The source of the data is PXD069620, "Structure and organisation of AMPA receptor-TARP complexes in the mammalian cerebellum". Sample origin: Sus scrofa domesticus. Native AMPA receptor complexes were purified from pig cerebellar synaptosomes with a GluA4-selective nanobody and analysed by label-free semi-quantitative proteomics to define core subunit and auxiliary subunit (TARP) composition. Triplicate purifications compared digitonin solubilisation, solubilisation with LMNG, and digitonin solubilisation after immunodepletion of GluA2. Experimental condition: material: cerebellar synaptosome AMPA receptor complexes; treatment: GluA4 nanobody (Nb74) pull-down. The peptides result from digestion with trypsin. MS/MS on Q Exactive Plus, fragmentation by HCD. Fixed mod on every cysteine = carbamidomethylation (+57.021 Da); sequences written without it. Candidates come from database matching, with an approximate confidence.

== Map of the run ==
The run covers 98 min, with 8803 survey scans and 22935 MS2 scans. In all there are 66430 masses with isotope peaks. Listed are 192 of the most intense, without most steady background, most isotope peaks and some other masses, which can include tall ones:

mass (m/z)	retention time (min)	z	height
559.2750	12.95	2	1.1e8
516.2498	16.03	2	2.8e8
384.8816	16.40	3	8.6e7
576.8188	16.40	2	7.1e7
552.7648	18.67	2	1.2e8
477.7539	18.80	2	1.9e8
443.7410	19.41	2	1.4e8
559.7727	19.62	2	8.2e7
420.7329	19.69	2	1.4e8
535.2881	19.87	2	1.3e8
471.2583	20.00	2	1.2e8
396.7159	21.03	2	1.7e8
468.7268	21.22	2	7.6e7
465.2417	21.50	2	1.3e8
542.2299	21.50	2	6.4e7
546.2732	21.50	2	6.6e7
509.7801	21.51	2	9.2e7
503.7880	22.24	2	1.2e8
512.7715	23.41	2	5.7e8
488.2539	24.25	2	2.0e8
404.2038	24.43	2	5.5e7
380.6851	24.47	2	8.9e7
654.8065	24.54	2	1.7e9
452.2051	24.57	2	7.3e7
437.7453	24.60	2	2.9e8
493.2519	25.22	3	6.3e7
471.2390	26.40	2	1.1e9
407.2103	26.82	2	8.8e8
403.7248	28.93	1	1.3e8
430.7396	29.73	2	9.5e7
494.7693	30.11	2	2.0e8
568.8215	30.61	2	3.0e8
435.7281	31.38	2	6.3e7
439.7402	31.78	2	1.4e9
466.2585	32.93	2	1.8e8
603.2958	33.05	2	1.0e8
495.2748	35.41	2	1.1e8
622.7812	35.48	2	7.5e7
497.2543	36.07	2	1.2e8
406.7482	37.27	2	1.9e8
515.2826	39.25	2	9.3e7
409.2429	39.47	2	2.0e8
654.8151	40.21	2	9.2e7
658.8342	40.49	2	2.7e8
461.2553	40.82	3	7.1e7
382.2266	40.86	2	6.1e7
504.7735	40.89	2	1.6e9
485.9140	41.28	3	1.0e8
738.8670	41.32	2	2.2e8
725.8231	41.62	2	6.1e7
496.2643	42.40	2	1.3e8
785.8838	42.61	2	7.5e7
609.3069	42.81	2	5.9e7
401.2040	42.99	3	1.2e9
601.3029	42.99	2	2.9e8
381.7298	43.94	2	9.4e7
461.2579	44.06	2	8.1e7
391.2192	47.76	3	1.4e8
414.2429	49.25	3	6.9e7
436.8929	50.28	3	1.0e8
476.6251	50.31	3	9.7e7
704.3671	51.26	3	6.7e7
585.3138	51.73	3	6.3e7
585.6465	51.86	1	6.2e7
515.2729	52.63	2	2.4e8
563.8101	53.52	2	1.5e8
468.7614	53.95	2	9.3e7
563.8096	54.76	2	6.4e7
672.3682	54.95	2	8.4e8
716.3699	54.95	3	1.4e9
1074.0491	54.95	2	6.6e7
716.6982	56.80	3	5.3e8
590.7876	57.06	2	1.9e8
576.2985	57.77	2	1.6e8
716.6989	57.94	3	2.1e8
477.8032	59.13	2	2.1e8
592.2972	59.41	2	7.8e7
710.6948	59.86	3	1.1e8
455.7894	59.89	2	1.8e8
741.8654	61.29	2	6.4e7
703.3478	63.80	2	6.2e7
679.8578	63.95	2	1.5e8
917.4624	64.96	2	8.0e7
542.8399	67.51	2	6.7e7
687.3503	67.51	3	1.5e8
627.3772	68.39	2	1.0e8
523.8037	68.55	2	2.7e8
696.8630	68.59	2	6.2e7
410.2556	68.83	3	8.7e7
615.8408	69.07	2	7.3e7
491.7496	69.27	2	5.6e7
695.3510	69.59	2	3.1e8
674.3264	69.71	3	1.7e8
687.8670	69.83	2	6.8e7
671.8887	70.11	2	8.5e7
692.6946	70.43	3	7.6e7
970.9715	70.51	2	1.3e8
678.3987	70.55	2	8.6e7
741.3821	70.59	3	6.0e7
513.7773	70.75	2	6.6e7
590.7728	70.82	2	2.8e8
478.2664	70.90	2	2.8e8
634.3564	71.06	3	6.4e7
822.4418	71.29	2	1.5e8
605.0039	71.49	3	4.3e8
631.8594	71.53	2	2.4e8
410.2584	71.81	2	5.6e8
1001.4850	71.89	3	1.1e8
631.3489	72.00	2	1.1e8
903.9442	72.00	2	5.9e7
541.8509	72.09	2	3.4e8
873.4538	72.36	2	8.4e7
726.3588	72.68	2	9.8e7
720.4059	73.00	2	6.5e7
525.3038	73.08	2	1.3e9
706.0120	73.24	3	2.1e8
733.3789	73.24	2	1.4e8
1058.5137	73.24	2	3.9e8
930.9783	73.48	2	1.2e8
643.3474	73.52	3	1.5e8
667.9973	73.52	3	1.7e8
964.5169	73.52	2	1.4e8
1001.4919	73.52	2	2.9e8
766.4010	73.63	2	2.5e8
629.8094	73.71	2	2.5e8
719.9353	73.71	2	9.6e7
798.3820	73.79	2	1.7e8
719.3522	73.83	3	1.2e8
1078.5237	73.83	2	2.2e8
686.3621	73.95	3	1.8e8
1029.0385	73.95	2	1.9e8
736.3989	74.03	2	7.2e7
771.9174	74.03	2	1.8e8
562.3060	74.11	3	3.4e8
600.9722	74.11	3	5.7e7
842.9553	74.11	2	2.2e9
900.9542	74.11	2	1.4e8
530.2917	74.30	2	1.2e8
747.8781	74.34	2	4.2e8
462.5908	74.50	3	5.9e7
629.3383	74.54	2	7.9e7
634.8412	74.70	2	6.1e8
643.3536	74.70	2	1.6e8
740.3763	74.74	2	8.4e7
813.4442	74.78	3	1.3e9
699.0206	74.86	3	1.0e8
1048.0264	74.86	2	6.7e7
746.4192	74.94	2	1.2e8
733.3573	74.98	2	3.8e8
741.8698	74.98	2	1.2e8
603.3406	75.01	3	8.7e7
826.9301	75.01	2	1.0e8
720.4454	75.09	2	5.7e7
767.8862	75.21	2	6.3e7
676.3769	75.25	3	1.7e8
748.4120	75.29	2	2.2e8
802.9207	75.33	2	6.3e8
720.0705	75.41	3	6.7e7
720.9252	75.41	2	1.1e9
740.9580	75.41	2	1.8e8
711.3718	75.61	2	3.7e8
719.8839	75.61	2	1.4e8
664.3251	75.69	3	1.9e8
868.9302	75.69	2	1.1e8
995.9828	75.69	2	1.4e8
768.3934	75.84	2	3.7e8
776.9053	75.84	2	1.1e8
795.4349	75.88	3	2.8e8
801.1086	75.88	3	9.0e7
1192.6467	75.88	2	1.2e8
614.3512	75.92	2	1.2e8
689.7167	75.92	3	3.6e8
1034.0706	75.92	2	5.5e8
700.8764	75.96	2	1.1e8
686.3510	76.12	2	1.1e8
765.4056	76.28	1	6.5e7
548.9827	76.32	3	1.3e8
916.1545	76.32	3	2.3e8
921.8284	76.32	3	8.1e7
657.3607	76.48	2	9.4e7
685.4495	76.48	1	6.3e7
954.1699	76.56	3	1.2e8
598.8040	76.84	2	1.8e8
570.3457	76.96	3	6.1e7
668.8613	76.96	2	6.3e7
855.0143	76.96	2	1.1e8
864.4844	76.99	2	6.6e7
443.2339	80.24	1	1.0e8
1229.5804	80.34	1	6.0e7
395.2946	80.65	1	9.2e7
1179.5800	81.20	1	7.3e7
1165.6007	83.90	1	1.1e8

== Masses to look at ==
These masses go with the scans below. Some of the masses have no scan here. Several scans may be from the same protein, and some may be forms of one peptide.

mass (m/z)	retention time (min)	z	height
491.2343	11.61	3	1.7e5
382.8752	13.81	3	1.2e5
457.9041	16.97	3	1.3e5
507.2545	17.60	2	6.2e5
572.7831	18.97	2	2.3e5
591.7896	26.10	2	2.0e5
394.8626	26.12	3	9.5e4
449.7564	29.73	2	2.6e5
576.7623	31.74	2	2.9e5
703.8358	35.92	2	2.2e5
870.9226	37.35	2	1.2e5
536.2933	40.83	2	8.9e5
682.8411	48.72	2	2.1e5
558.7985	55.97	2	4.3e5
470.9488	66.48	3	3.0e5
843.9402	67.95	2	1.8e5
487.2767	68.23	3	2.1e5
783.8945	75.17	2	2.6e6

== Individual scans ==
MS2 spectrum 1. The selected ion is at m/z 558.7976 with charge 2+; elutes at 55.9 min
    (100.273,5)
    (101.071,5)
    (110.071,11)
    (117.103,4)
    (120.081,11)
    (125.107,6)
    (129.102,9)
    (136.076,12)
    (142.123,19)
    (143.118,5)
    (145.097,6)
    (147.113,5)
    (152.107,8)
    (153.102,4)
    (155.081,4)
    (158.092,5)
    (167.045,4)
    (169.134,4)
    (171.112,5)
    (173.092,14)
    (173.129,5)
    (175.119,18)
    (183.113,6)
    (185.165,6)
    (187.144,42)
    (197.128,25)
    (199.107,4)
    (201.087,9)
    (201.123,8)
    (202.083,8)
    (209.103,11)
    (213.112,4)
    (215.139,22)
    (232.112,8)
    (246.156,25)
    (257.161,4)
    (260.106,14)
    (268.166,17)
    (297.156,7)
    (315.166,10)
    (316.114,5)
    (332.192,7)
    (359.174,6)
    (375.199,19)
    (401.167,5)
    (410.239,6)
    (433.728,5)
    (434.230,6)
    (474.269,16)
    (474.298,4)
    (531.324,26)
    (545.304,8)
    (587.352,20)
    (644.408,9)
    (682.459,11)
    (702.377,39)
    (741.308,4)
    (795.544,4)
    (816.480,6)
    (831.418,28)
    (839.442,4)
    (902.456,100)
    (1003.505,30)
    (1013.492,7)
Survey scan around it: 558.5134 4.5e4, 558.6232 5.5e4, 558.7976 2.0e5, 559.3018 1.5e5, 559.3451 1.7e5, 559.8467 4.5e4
Peak labels: internal-TA-CO at 145.097; internal-TA-H2O at 155.081; y1-NH3 at 158.092; internal-TA at 173.092; y1 at 175.119; a2 at 187.144; b2-H2O at 197.128; internal-AE at 201.087; b2 at 215.139; y2 at 246.156; b3-H2O at 268.166; internal-AED at 316.114; y3 at 375.199; y4 at 474.269; y5 at 587.352; y6 at 702.377; y7 at 831.418; y8 at 902.456; y9 at 1003.505
Hits: {"LTAEDLVEAR": "very high, 99%"}

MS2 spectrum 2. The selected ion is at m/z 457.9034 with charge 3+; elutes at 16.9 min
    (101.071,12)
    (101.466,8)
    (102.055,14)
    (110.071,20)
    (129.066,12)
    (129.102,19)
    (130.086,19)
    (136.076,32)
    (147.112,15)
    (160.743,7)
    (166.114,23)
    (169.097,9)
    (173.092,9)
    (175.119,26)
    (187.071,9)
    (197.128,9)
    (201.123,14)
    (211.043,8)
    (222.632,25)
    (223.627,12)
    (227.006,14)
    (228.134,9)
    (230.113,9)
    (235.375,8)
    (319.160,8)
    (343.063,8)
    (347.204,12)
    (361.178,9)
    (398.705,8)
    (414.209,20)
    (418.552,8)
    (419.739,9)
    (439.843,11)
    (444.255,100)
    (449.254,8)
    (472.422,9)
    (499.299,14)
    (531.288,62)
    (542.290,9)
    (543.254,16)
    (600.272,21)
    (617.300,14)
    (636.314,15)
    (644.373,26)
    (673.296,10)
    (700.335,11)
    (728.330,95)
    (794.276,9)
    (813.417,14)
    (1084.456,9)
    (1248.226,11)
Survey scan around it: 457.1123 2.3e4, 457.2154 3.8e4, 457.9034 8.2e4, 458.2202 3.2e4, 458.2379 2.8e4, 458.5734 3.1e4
Peak labels: imm. Q at 101.071; imm. E at 102.055; internal-PA at 169.097; internal-AT at 173.092; y1 at 175.119; internal-AD at 187.071; internal-LS at 201.123; y4 2+ at 222.632; y3 at 347.204; b4 at 414.209; y4 at 444.255; y5 at 531.288; b5 at 543.254; b6 at 600.272; y6 at 644.373; a7 at 700.335; b7 at 728.330
Hits: {"ARADEGQLSPATR": "very high, 99%"}

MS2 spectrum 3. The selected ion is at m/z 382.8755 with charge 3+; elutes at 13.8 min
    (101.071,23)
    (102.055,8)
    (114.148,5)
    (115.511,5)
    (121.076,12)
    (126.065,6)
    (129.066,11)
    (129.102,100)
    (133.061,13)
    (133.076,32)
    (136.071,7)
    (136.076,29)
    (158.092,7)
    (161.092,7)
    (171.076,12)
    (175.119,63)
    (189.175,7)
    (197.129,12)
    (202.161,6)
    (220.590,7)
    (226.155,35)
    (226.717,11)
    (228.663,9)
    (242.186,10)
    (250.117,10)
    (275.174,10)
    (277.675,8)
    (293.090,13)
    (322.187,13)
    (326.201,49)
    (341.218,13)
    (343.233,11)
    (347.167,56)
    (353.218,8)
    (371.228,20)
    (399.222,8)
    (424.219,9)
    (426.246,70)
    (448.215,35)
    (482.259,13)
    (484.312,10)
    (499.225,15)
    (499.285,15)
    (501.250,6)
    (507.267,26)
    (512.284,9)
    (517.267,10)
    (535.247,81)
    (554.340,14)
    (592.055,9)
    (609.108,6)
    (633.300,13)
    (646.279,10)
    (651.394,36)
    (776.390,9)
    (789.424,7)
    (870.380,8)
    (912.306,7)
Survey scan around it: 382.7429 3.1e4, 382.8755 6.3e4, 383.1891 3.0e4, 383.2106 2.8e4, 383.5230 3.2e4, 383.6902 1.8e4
Peak labels: imm. Q at 101.071; imm. E at 102.055; y1-NH3 at 158.092; y1 at 175.119; b2 at 242.186; a3 at 343.233; y3 at 347.167; b3-H2O at 353.218; b3 at 371.228; y4 at 448.215; b4 at 484.312; internal-KEIQ at 499.285; y9 2+ at 517.267; y5 at 535.247; y6-NH3 at 646.279; y7 at 776.390
Hits: {"IKEIQSTGDR": "very high, 99%"}

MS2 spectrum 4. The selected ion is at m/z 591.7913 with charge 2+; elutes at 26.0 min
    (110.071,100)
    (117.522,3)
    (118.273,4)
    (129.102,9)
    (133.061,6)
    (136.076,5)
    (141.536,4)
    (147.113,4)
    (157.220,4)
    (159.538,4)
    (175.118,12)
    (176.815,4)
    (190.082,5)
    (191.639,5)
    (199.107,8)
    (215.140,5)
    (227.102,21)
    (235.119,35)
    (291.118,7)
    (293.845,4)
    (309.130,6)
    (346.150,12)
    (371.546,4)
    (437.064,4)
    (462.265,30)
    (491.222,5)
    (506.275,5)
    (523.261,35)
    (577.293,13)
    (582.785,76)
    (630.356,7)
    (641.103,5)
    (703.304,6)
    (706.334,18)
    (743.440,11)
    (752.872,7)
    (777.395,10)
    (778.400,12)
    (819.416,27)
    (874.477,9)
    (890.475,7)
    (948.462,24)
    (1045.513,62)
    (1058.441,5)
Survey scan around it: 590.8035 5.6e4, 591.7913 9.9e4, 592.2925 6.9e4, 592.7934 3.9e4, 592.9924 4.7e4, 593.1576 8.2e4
Peak labels: imm. H at 110.071; y1 at 175.118; internal-PE-CO at 199.107; internal-PE at 227.102; b2 at 235.119; b3-H2O at 346.150; y4 at 462.265; y9 2+ at 523.261; y5 at 577.293; precursor-H2O 2+ at 582.785; b6-H2O at 703.304; y6 at 706.334; y7 at 819.416; y8 at 948.462; y9 at 1045.513
Hits: {"HPELEDSSLR": "very high, 99%"}

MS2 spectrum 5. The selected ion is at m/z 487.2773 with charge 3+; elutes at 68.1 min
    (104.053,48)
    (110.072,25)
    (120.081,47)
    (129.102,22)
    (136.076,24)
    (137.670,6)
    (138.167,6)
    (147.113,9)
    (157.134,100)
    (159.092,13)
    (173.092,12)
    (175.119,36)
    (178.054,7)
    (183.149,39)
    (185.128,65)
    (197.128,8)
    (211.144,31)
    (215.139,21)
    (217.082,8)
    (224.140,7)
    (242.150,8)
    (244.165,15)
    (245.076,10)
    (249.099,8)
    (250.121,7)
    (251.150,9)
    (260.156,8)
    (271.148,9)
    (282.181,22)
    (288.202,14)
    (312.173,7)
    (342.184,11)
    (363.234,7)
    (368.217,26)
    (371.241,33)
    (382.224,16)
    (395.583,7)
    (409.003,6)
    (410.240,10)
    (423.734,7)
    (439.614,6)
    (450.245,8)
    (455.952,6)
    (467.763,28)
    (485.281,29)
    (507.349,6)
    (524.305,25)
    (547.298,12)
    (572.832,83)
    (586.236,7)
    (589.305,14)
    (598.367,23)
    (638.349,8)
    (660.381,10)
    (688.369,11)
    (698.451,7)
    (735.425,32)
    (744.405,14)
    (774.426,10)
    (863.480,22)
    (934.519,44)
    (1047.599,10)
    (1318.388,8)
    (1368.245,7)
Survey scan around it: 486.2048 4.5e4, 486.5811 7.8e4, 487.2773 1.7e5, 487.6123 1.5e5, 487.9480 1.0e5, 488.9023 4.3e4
Peak labels: imm. M at 104.053; imm. H at 110.072; a2 at 157.134; y1 at 175.119; internal-PL-CO at 183.149; b2 at 185.128; internal-PV at 197.128; internal-PL at 211.144; internal-HL at 251.150; internal-PLA at 282.181; internal-LMP at 342.184; y6 2+ at 368.217; y3 at 371.241; y10 3+ at 382.224; internal-PLAQ at 410.240; y7-NH3 2+ at 423.734; internal-LAQH at 450.245; y8 2+ at 467.763; y4 at 485.281; y9 2+ at 524.305; internal-PLAQH at 547.298; y10 2+ at 572.832; y5 at 598.367; y11 2+ at 638.349; internal-PLAQHL at 660.381; y6 at 735.425; y7 at 863.480; y8 at 934.519; y9 at 1047.599
Hits: {"ALMPLAQHLNPVR": "very high, 99%"}

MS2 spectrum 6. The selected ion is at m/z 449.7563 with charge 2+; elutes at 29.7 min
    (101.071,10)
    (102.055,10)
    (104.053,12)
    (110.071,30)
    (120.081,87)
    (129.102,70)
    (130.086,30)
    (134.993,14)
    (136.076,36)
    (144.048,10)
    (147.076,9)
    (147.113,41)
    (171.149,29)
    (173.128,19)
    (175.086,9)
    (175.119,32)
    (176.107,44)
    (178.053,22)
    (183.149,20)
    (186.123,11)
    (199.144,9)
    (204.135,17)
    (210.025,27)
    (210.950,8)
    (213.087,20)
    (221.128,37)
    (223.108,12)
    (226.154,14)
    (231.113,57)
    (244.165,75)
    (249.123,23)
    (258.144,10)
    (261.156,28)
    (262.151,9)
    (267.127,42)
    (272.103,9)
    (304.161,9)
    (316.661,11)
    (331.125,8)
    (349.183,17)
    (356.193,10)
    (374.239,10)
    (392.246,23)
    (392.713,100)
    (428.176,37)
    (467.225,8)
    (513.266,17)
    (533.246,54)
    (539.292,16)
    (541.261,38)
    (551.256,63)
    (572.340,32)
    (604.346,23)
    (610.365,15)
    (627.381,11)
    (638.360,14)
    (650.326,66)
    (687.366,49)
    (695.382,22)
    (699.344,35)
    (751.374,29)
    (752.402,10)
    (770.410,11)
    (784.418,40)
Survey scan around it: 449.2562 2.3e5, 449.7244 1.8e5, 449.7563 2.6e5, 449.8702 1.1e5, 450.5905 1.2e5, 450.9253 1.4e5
Peak labels: imm. Q at 101.071; y1-H2O at 129.102; y1-NH3 at 130.086; y1 at 147.113; a2 at 183.149; y2-H2O at 226.154; y2 at 244.165; internal-DSQ at 331.125; y7 2+ at 392.713; internal-PDSQ at 428.176; a5 at 513.266; b5 at 541.261; y5 at 572.340; y6 at 687.366; y7 at 784.418
Hits: {"LPDSQIPK with an M+1 precursor": "very high, 99%"}

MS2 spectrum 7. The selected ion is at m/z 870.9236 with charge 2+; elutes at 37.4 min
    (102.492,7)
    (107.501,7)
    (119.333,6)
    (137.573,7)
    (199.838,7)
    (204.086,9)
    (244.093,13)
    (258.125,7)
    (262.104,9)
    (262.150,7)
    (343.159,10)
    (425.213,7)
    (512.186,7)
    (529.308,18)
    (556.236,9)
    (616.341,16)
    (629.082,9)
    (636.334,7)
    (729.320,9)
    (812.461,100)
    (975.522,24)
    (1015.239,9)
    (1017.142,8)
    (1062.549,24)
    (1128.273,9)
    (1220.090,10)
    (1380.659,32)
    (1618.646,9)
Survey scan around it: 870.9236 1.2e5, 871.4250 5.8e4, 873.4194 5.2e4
Peak labels: b3-H2O at 244.093; b3 at 262.104; y2 at 262.150; b4-H2O at 343.159; y5 at 529.308; y6 at 616.341; y8 at 812.461; y9 at 975.522; y10 at 1062.549; y14 at 1380.659
Hits: {"SSSVGSSSSYPVSPAVSR": "high, 90%"}

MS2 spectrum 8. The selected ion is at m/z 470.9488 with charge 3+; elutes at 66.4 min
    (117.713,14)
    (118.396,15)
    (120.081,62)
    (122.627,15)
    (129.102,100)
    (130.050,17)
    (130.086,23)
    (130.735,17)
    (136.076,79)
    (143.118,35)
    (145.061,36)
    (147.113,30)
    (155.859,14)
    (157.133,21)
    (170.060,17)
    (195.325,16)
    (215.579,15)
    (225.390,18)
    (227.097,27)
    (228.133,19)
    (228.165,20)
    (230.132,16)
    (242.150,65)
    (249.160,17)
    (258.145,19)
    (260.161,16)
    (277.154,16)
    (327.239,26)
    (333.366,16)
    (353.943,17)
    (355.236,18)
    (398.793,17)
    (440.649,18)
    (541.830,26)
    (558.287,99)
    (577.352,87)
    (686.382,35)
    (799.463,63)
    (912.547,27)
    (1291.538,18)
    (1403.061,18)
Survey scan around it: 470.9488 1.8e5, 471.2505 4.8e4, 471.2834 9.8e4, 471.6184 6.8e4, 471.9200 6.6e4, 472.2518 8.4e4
Peak labels: y1-H2O at 129.102; y1-NH3 at 130.086; b2 at 145.061; y1 at 147.113; internal-GIA at 242.150; b3 at 258.145; internal-IAGL at 355.236; y10 2+ at 541.830; y5 at 558.287; y11 2+ at 577.352; y6 at 686.382; y7 at 799.463; y8 at 912.547
Hits: {"SGIAGLLLKPANEK": "very high, 99%"}

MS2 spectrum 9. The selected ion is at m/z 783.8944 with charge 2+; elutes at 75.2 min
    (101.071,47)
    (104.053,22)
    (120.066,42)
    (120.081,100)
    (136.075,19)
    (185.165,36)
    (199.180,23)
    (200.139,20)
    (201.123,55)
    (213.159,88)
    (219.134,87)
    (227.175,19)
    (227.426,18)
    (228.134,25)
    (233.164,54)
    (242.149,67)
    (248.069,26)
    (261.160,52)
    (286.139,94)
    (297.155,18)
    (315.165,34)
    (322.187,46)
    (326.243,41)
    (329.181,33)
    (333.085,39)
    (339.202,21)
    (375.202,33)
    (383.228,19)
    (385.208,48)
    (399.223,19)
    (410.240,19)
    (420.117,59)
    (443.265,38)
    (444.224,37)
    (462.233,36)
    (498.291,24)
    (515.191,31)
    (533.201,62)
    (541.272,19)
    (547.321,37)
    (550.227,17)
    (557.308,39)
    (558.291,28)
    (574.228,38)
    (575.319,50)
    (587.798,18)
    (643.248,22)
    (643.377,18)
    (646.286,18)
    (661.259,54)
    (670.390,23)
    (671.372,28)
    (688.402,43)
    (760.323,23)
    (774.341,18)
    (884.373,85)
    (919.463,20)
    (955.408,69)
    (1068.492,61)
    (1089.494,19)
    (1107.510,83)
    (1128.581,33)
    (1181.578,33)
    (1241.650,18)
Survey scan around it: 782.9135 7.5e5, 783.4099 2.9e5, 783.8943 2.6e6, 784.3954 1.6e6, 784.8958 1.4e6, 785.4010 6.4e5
Peak labels: imm. M at 104.053; imm. F at 120.081; internal-LAG at 242.149; b3 at 286.139; y2 at 322.187; internal-VIL at 326.243; b4 at 385.208; b5 at 498.291; y7 at 884.373; y8 at 955.408; y9 at 1068.492; y10 at 1181.578
Hits: {"ADVVILAGMVCDFR with an M+1 precursor": "high, 90%"}

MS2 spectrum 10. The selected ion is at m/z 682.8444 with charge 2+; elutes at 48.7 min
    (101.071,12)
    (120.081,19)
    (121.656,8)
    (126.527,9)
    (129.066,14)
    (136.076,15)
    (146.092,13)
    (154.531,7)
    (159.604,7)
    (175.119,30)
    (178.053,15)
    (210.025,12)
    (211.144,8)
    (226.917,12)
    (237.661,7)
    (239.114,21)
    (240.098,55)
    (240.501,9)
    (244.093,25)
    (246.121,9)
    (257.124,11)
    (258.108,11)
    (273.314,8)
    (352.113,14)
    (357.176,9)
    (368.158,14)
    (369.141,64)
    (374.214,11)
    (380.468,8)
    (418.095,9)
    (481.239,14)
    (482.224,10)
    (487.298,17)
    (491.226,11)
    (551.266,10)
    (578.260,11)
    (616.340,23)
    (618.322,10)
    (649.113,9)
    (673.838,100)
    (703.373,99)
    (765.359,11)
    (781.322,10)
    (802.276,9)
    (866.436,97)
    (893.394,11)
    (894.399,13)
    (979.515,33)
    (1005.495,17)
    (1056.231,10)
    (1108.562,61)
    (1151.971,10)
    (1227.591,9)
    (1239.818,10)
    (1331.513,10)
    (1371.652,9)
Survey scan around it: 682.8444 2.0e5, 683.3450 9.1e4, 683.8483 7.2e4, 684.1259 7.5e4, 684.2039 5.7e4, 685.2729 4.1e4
Peak labels: a1 at 101.071; imm. Y at 136.076; y1 at 175.119; b2-H2O at 239.114; b2-NH3 at 240.098; b2 at 257.124; internal-QE at 258.108; b3-H2O at 368.158; b3-NH3 at 369.141; y3 at 374.214; b4-H2O at 481.239; b4-NH3 at 482.224; y4 at 487.298; y5 at 616.340; precursor-H2O 2+ at 673.838; y6 at 703.373; y7 at 866.436; y8 at 979.515; y9 at 1108.562
Hits: {"QQELYSELQAR": "very high, 99%"}

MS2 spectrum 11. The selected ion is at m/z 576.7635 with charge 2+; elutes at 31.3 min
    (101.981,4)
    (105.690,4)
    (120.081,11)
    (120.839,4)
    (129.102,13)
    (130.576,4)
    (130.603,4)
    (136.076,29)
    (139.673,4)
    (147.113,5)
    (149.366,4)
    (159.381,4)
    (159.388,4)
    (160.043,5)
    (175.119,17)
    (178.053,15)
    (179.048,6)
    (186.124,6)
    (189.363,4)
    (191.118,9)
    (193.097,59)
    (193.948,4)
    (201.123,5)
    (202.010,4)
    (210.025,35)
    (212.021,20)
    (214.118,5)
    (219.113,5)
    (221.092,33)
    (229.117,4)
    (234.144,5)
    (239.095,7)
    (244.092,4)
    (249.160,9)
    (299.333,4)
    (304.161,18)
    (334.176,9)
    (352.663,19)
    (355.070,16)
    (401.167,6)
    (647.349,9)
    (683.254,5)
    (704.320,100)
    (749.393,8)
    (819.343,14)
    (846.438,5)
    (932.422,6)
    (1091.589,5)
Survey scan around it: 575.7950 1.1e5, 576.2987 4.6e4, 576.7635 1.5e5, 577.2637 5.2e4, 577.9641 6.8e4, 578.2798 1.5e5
Peak labels: imm. Y at 136.076; y1 at 175.119; a2 at 193.097; internal-LD-CO at 201.123; b2 at 221.092; internal-LD at 229.117; y2 at 304.161; b3 at 334.176; y6 2+ at 352.663; internal-DPST at 401.167; y6 at 704.320; y7 at 819.343; y8 at 932.422
Hits: {"GYLDPSTDER": "very high, 98%"}

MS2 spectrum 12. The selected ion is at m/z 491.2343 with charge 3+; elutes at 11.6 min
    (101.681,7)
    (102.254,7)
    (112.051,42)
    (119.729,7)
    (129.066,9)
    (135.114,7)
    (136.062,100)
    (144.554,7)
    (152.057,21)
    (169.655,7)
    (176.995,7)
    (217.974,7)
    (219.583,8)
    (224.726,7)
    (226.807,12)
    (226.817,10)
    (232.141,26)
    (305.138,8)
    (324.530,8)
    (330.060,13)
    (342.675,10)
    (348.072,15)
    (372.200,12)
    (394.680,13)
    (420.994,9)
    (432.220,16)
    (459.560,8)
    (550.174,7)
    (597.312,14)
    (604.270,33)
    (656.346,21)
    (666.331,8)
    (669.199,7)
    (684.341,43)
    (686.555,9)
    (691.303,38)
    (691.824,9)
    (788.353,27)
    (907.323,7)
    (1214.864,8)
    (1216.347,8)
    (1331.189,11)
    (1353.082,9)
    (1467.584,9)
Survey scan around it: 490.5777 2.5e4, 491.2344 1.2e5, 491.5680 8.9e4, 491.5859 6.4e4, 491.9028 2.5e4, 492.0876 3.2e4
Peak labels: b2 at 129.066; y2 at 232.141; b7 2+ at 342.675; b4 at 372.200; y8 2+ at 394.680; y4 at 432.220; b6 at 597.312; y6 at 604.270; a7 at 656.346; b7-H2O at 666.331; b7 at 684.341; y7 at 691.303; y14-H2O 2+ at 691.824; y8 at 788.353
Hits: {"AGSRPQSPSGDAEGR": "very high, 99%"}

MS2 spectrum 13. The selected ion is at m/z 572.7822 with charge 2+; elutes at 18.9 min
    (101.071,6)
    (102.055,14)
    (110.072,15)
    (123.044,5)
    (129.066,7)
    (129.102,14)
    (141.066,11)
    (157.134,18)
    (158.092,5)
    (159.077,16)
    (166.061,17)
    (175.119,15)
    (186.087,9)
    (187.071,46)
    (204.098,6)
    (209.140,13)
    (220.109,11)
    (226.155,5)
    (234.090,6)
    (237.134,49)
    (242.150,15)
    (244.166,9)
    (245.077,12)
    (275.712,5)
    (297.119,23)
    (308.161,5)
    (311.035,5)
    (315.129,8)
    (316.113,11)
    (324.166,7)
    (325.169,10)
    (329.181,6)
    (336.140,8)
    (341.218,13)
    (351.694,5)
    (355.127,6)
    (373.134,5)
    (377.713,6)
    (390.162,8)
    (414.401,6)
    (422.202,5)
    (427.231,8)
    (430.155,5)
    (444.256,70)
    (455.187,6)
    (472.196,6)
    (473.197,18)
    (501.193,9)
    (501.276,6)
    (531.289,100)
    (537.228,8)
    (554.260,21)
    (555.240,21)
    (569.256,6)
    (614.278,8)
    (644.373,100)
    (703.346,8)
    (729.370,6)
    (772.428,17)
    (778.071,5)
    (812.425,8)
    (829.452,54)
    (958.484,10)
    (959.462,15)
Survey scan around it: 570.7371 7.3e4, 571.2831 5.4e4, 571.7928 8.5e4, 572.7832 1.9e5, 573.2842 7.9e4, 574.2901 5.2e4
Against scan 2, this peptide measures about 227.14 Da lighter. The peaks in common include that scan's y1, y4, y5 and y6. Moved by the same mass: scan 2's b4 to 187.071 (b2 here), b5 to 316.113 (b3 here), b6 to 373.134 (b4 here), b7 to 501.193 (b5 here).
Peak labels: imm. Q at 101.071; imm. E at 102.055; y1-NH3 at 158.092; a2 at 159.077; y1 at 175.119; internal-GQ at 186.087; b2 at 187.071; internal-QL at 242.150; internal-DE at 245.077; internal-EGQ-H2O at 297.119; internal-EGQ at 315.129; b3 at 316.113; internal-QLS at 329.181; b4-H2O at 355.127; b4 at 373.134; y7-H2O 2+ at 377.713; y4-NH3 at 427.231; internal-DEGQ at 430.155; y4 at 444.256; a5 at 473.197; b5 at 501.193; y5 at 531.289; b6 at 614.278; y6 at 644.373; y7 at 772.428; y8-NH3 at 812.425; y8 at 829.452
Hits: {"ADEGQLSPATR": "very high, 99%"}

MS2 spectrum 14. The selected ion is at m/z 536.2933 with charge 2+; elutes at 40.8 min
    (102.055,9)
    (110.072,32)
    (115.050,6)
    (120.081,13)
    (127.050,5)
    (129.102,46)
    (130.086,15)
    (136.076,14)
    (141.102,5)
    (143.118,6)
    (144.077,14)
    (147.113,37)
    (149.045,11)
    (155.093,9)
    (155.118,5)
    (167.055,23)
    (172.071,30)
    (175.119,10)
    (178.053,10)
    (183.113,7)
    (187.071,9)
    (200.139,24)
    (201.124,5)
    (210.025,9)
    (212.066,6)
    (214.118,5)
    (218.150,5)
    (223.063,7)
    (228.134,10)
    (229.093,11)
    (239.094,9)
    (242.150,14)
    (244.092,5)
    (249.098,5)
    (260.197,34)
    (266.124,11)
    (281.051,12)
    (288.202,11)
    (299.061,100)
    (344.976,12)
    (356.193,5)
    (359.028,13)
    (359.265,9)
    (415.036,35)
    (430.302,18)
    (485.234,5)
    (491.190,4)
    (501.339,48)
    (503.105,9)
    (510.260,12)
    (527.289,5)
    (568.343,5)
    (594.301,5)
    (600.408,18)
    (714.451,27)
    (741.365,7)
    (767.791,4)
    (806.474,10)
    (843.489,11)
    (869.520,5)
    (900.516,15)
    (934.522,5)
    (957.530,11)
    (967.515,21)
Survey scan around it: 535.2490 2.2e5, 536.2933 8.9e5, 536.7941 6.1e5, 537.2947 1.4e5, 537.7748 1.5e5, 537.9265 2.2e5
Peak labels: imm. E at 102.055; y1-H2O at 129.102; y1-NH3 at 130.086; a2 at 144.077; y1 at 147.113; b2 at 172.071; b3-NH3 at 212.066; b3 at 229.093; internal-VAA at 242.150; internal-GGE at 244.092; y2 at 260.197; internal-NVAA at 356.193; y3 at 359.265; y4 at 430.302; y5 at 501.339; precursor-H2O 2+ at 527.289; y6 at 600.408; y7 at 714.451; y8 at 843.489; y9 at 900.516; y10 at 957.530
Hits: {"NGGENVAAVLK": "very high, 99%"}

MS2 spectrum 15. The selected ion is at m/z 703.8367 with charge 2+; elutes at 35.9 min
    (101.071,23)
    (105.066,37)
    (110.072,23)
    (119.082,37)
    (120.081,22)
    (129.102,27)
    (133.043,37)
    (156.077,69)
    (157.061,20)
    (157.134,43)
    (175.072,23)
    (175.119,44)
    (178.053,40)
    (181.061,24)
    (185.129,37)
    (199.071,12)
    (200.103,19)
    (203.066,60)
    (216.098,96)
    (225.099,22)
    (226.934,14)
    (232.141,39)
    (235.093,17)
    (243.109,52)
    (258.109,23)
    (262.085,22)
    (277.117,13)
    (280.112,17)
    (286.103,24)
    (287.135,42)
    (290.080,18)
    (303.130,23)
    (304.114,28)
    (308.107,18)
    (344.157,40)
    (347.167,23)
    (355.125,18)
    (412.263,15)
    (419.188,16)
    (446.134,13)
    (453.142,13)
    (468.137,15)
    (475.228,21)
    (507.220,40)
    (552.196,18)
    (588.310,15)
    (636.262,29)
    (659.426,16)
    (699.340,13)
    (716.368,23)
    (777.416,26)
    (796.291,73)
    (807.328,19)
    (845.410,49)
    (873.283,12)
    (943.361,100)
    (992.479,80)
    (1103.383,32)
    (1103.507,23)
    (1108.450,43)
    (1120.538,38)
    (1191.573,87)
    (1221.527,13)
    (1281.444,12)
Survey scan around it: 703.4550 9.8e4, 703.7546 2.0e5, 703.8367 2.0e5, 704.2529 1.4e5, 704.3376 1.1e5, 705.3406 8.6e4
Peak labels: imm. Q at 101.071; imm. F at 120.081; y1 at 175.119; b2-NH3 at 199.071; b2 at 216.098; y2 at 232.141; b3 at 287.135; y3 at 347.167; y4 at 475.228; y5 at 588.310; y6-NH3 at 699.340; y6 at 716.368; y7 at 845.410; y8 at 992.479; y9-NH3 at 1103.507; y9 at 1120.538; y10 at 1191.573
Hits: {"SQAQFEQLQDGR": "very high, 99%"}

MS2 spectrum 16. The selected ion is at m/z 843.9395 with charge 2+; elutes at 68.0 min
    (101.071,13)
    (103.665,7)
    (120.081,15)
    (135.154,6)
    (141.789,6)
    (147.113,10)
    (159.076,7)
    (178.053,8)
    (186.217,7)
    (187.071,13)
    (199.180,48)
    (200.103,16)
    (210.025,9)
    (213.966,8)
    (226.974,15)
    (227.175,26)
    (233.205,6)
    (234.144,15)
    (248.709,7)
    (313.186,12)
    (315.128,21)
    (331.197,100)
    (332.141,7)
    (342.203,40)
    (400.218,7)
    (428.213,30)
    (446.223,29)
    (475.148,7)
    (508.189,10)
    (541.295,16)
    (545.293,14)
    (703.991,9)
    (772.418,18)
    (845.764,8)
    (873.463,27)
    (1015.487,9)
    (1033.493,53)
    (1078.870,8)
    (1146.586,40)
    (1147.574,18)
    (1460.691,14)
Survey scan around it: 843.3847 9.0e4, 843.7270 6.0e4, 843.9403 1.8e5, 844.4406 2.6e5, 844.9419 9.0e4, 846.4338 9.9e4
Peak labels: imm. Q at 101.071; y1 at 147.113; internal-TG at 159.076; internal-DA at 187.071; a2 at 199.180; internal-AQ at 200.103; b2 at 227.175; y2 at 234.144; y3-H2O at 313.186; internal-DAQ at 315.128; y3 at 331.197; b3 at 342.203; y4-H2O at 428.213; y4 at 446.223; b5 at 541.295; y5 at 545.293; y8 at 772.418; y9 at 873.463; y10-H2O at 1015.487; y10 at 1033.493; y11 at 1146.586; y14 at 1460.691
Hits: {"LLDAQLCTGGIVDPSK": "very high, 99%"}

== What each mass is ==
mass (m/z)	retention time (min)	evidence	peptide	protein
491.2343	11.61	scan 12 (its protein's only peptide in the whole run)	AGSRPQSPSGDAEGR	BTB domain-containing protein (A0A8D0VUB2) (rests on one peptide)
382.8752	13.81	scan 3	IKEIQSTGDR	PLEC
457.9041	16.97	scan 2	ARADEGQLSPATR	PLEC
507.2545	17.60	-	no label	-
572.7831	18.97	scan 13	ADEGQLSPATR	PLEC
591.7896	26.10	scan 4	HPELEDSSLR	PLEC
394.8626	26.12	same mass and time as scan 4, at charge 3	HPELEDSSLR	PLEC
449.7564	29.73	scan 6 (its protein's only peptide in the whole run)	LPDSQIPK with an M+1 precursor	ATP-dependent 6-phosphofructokinase (A0A8D1ILM2) (rests on one peptide)
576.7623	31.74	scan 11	GYLDPSTDER	PLEC
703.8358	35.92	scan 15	SQAQFEQLQDGR	PLEC
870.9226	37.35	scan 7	SSSVGSSSSYPVSPAVSR	PLEC
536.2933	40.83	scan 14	NGGENVAAVLK	ILVBL
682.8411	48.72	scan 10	QQELYSELQAR	PLEC
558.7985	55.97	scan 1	LTAEDLVEAR	PLEC
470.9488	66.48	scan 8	SGIAGLLLKPANEK	PLEC
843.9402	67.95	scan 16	LLDAQLCTGGIVDPSK	PLEC
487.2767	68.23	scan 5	ALMPLAQHLNPVR	ILVBL
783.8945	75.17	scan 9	ADVVILAGMVCDFR with an M+1 precursor	ILVBL

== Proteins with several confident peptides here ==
- Scans 1, 2, 3, 4, 7, 8, 10, 11, 13, 15 and 16: 11 peptides of Plectin (PLEC, A0A8D0V2A7). These scans cover residues 1298-1307, 1359-1371, 1456-1465, 3480-3493, 3917-3932, 4005-4015, 4108-4119, 4431-4440, 4629-4638 and 5031-5048 of its 5331 residues.
- Scans 5, 9 and 14: 3 peptides of 2-hydroxyacyl-CoA lyase 2 (ILVBL, A0A5G2RCA6). These scans cover residues 59-69, 350-363 and 443-455 of its 689 residues.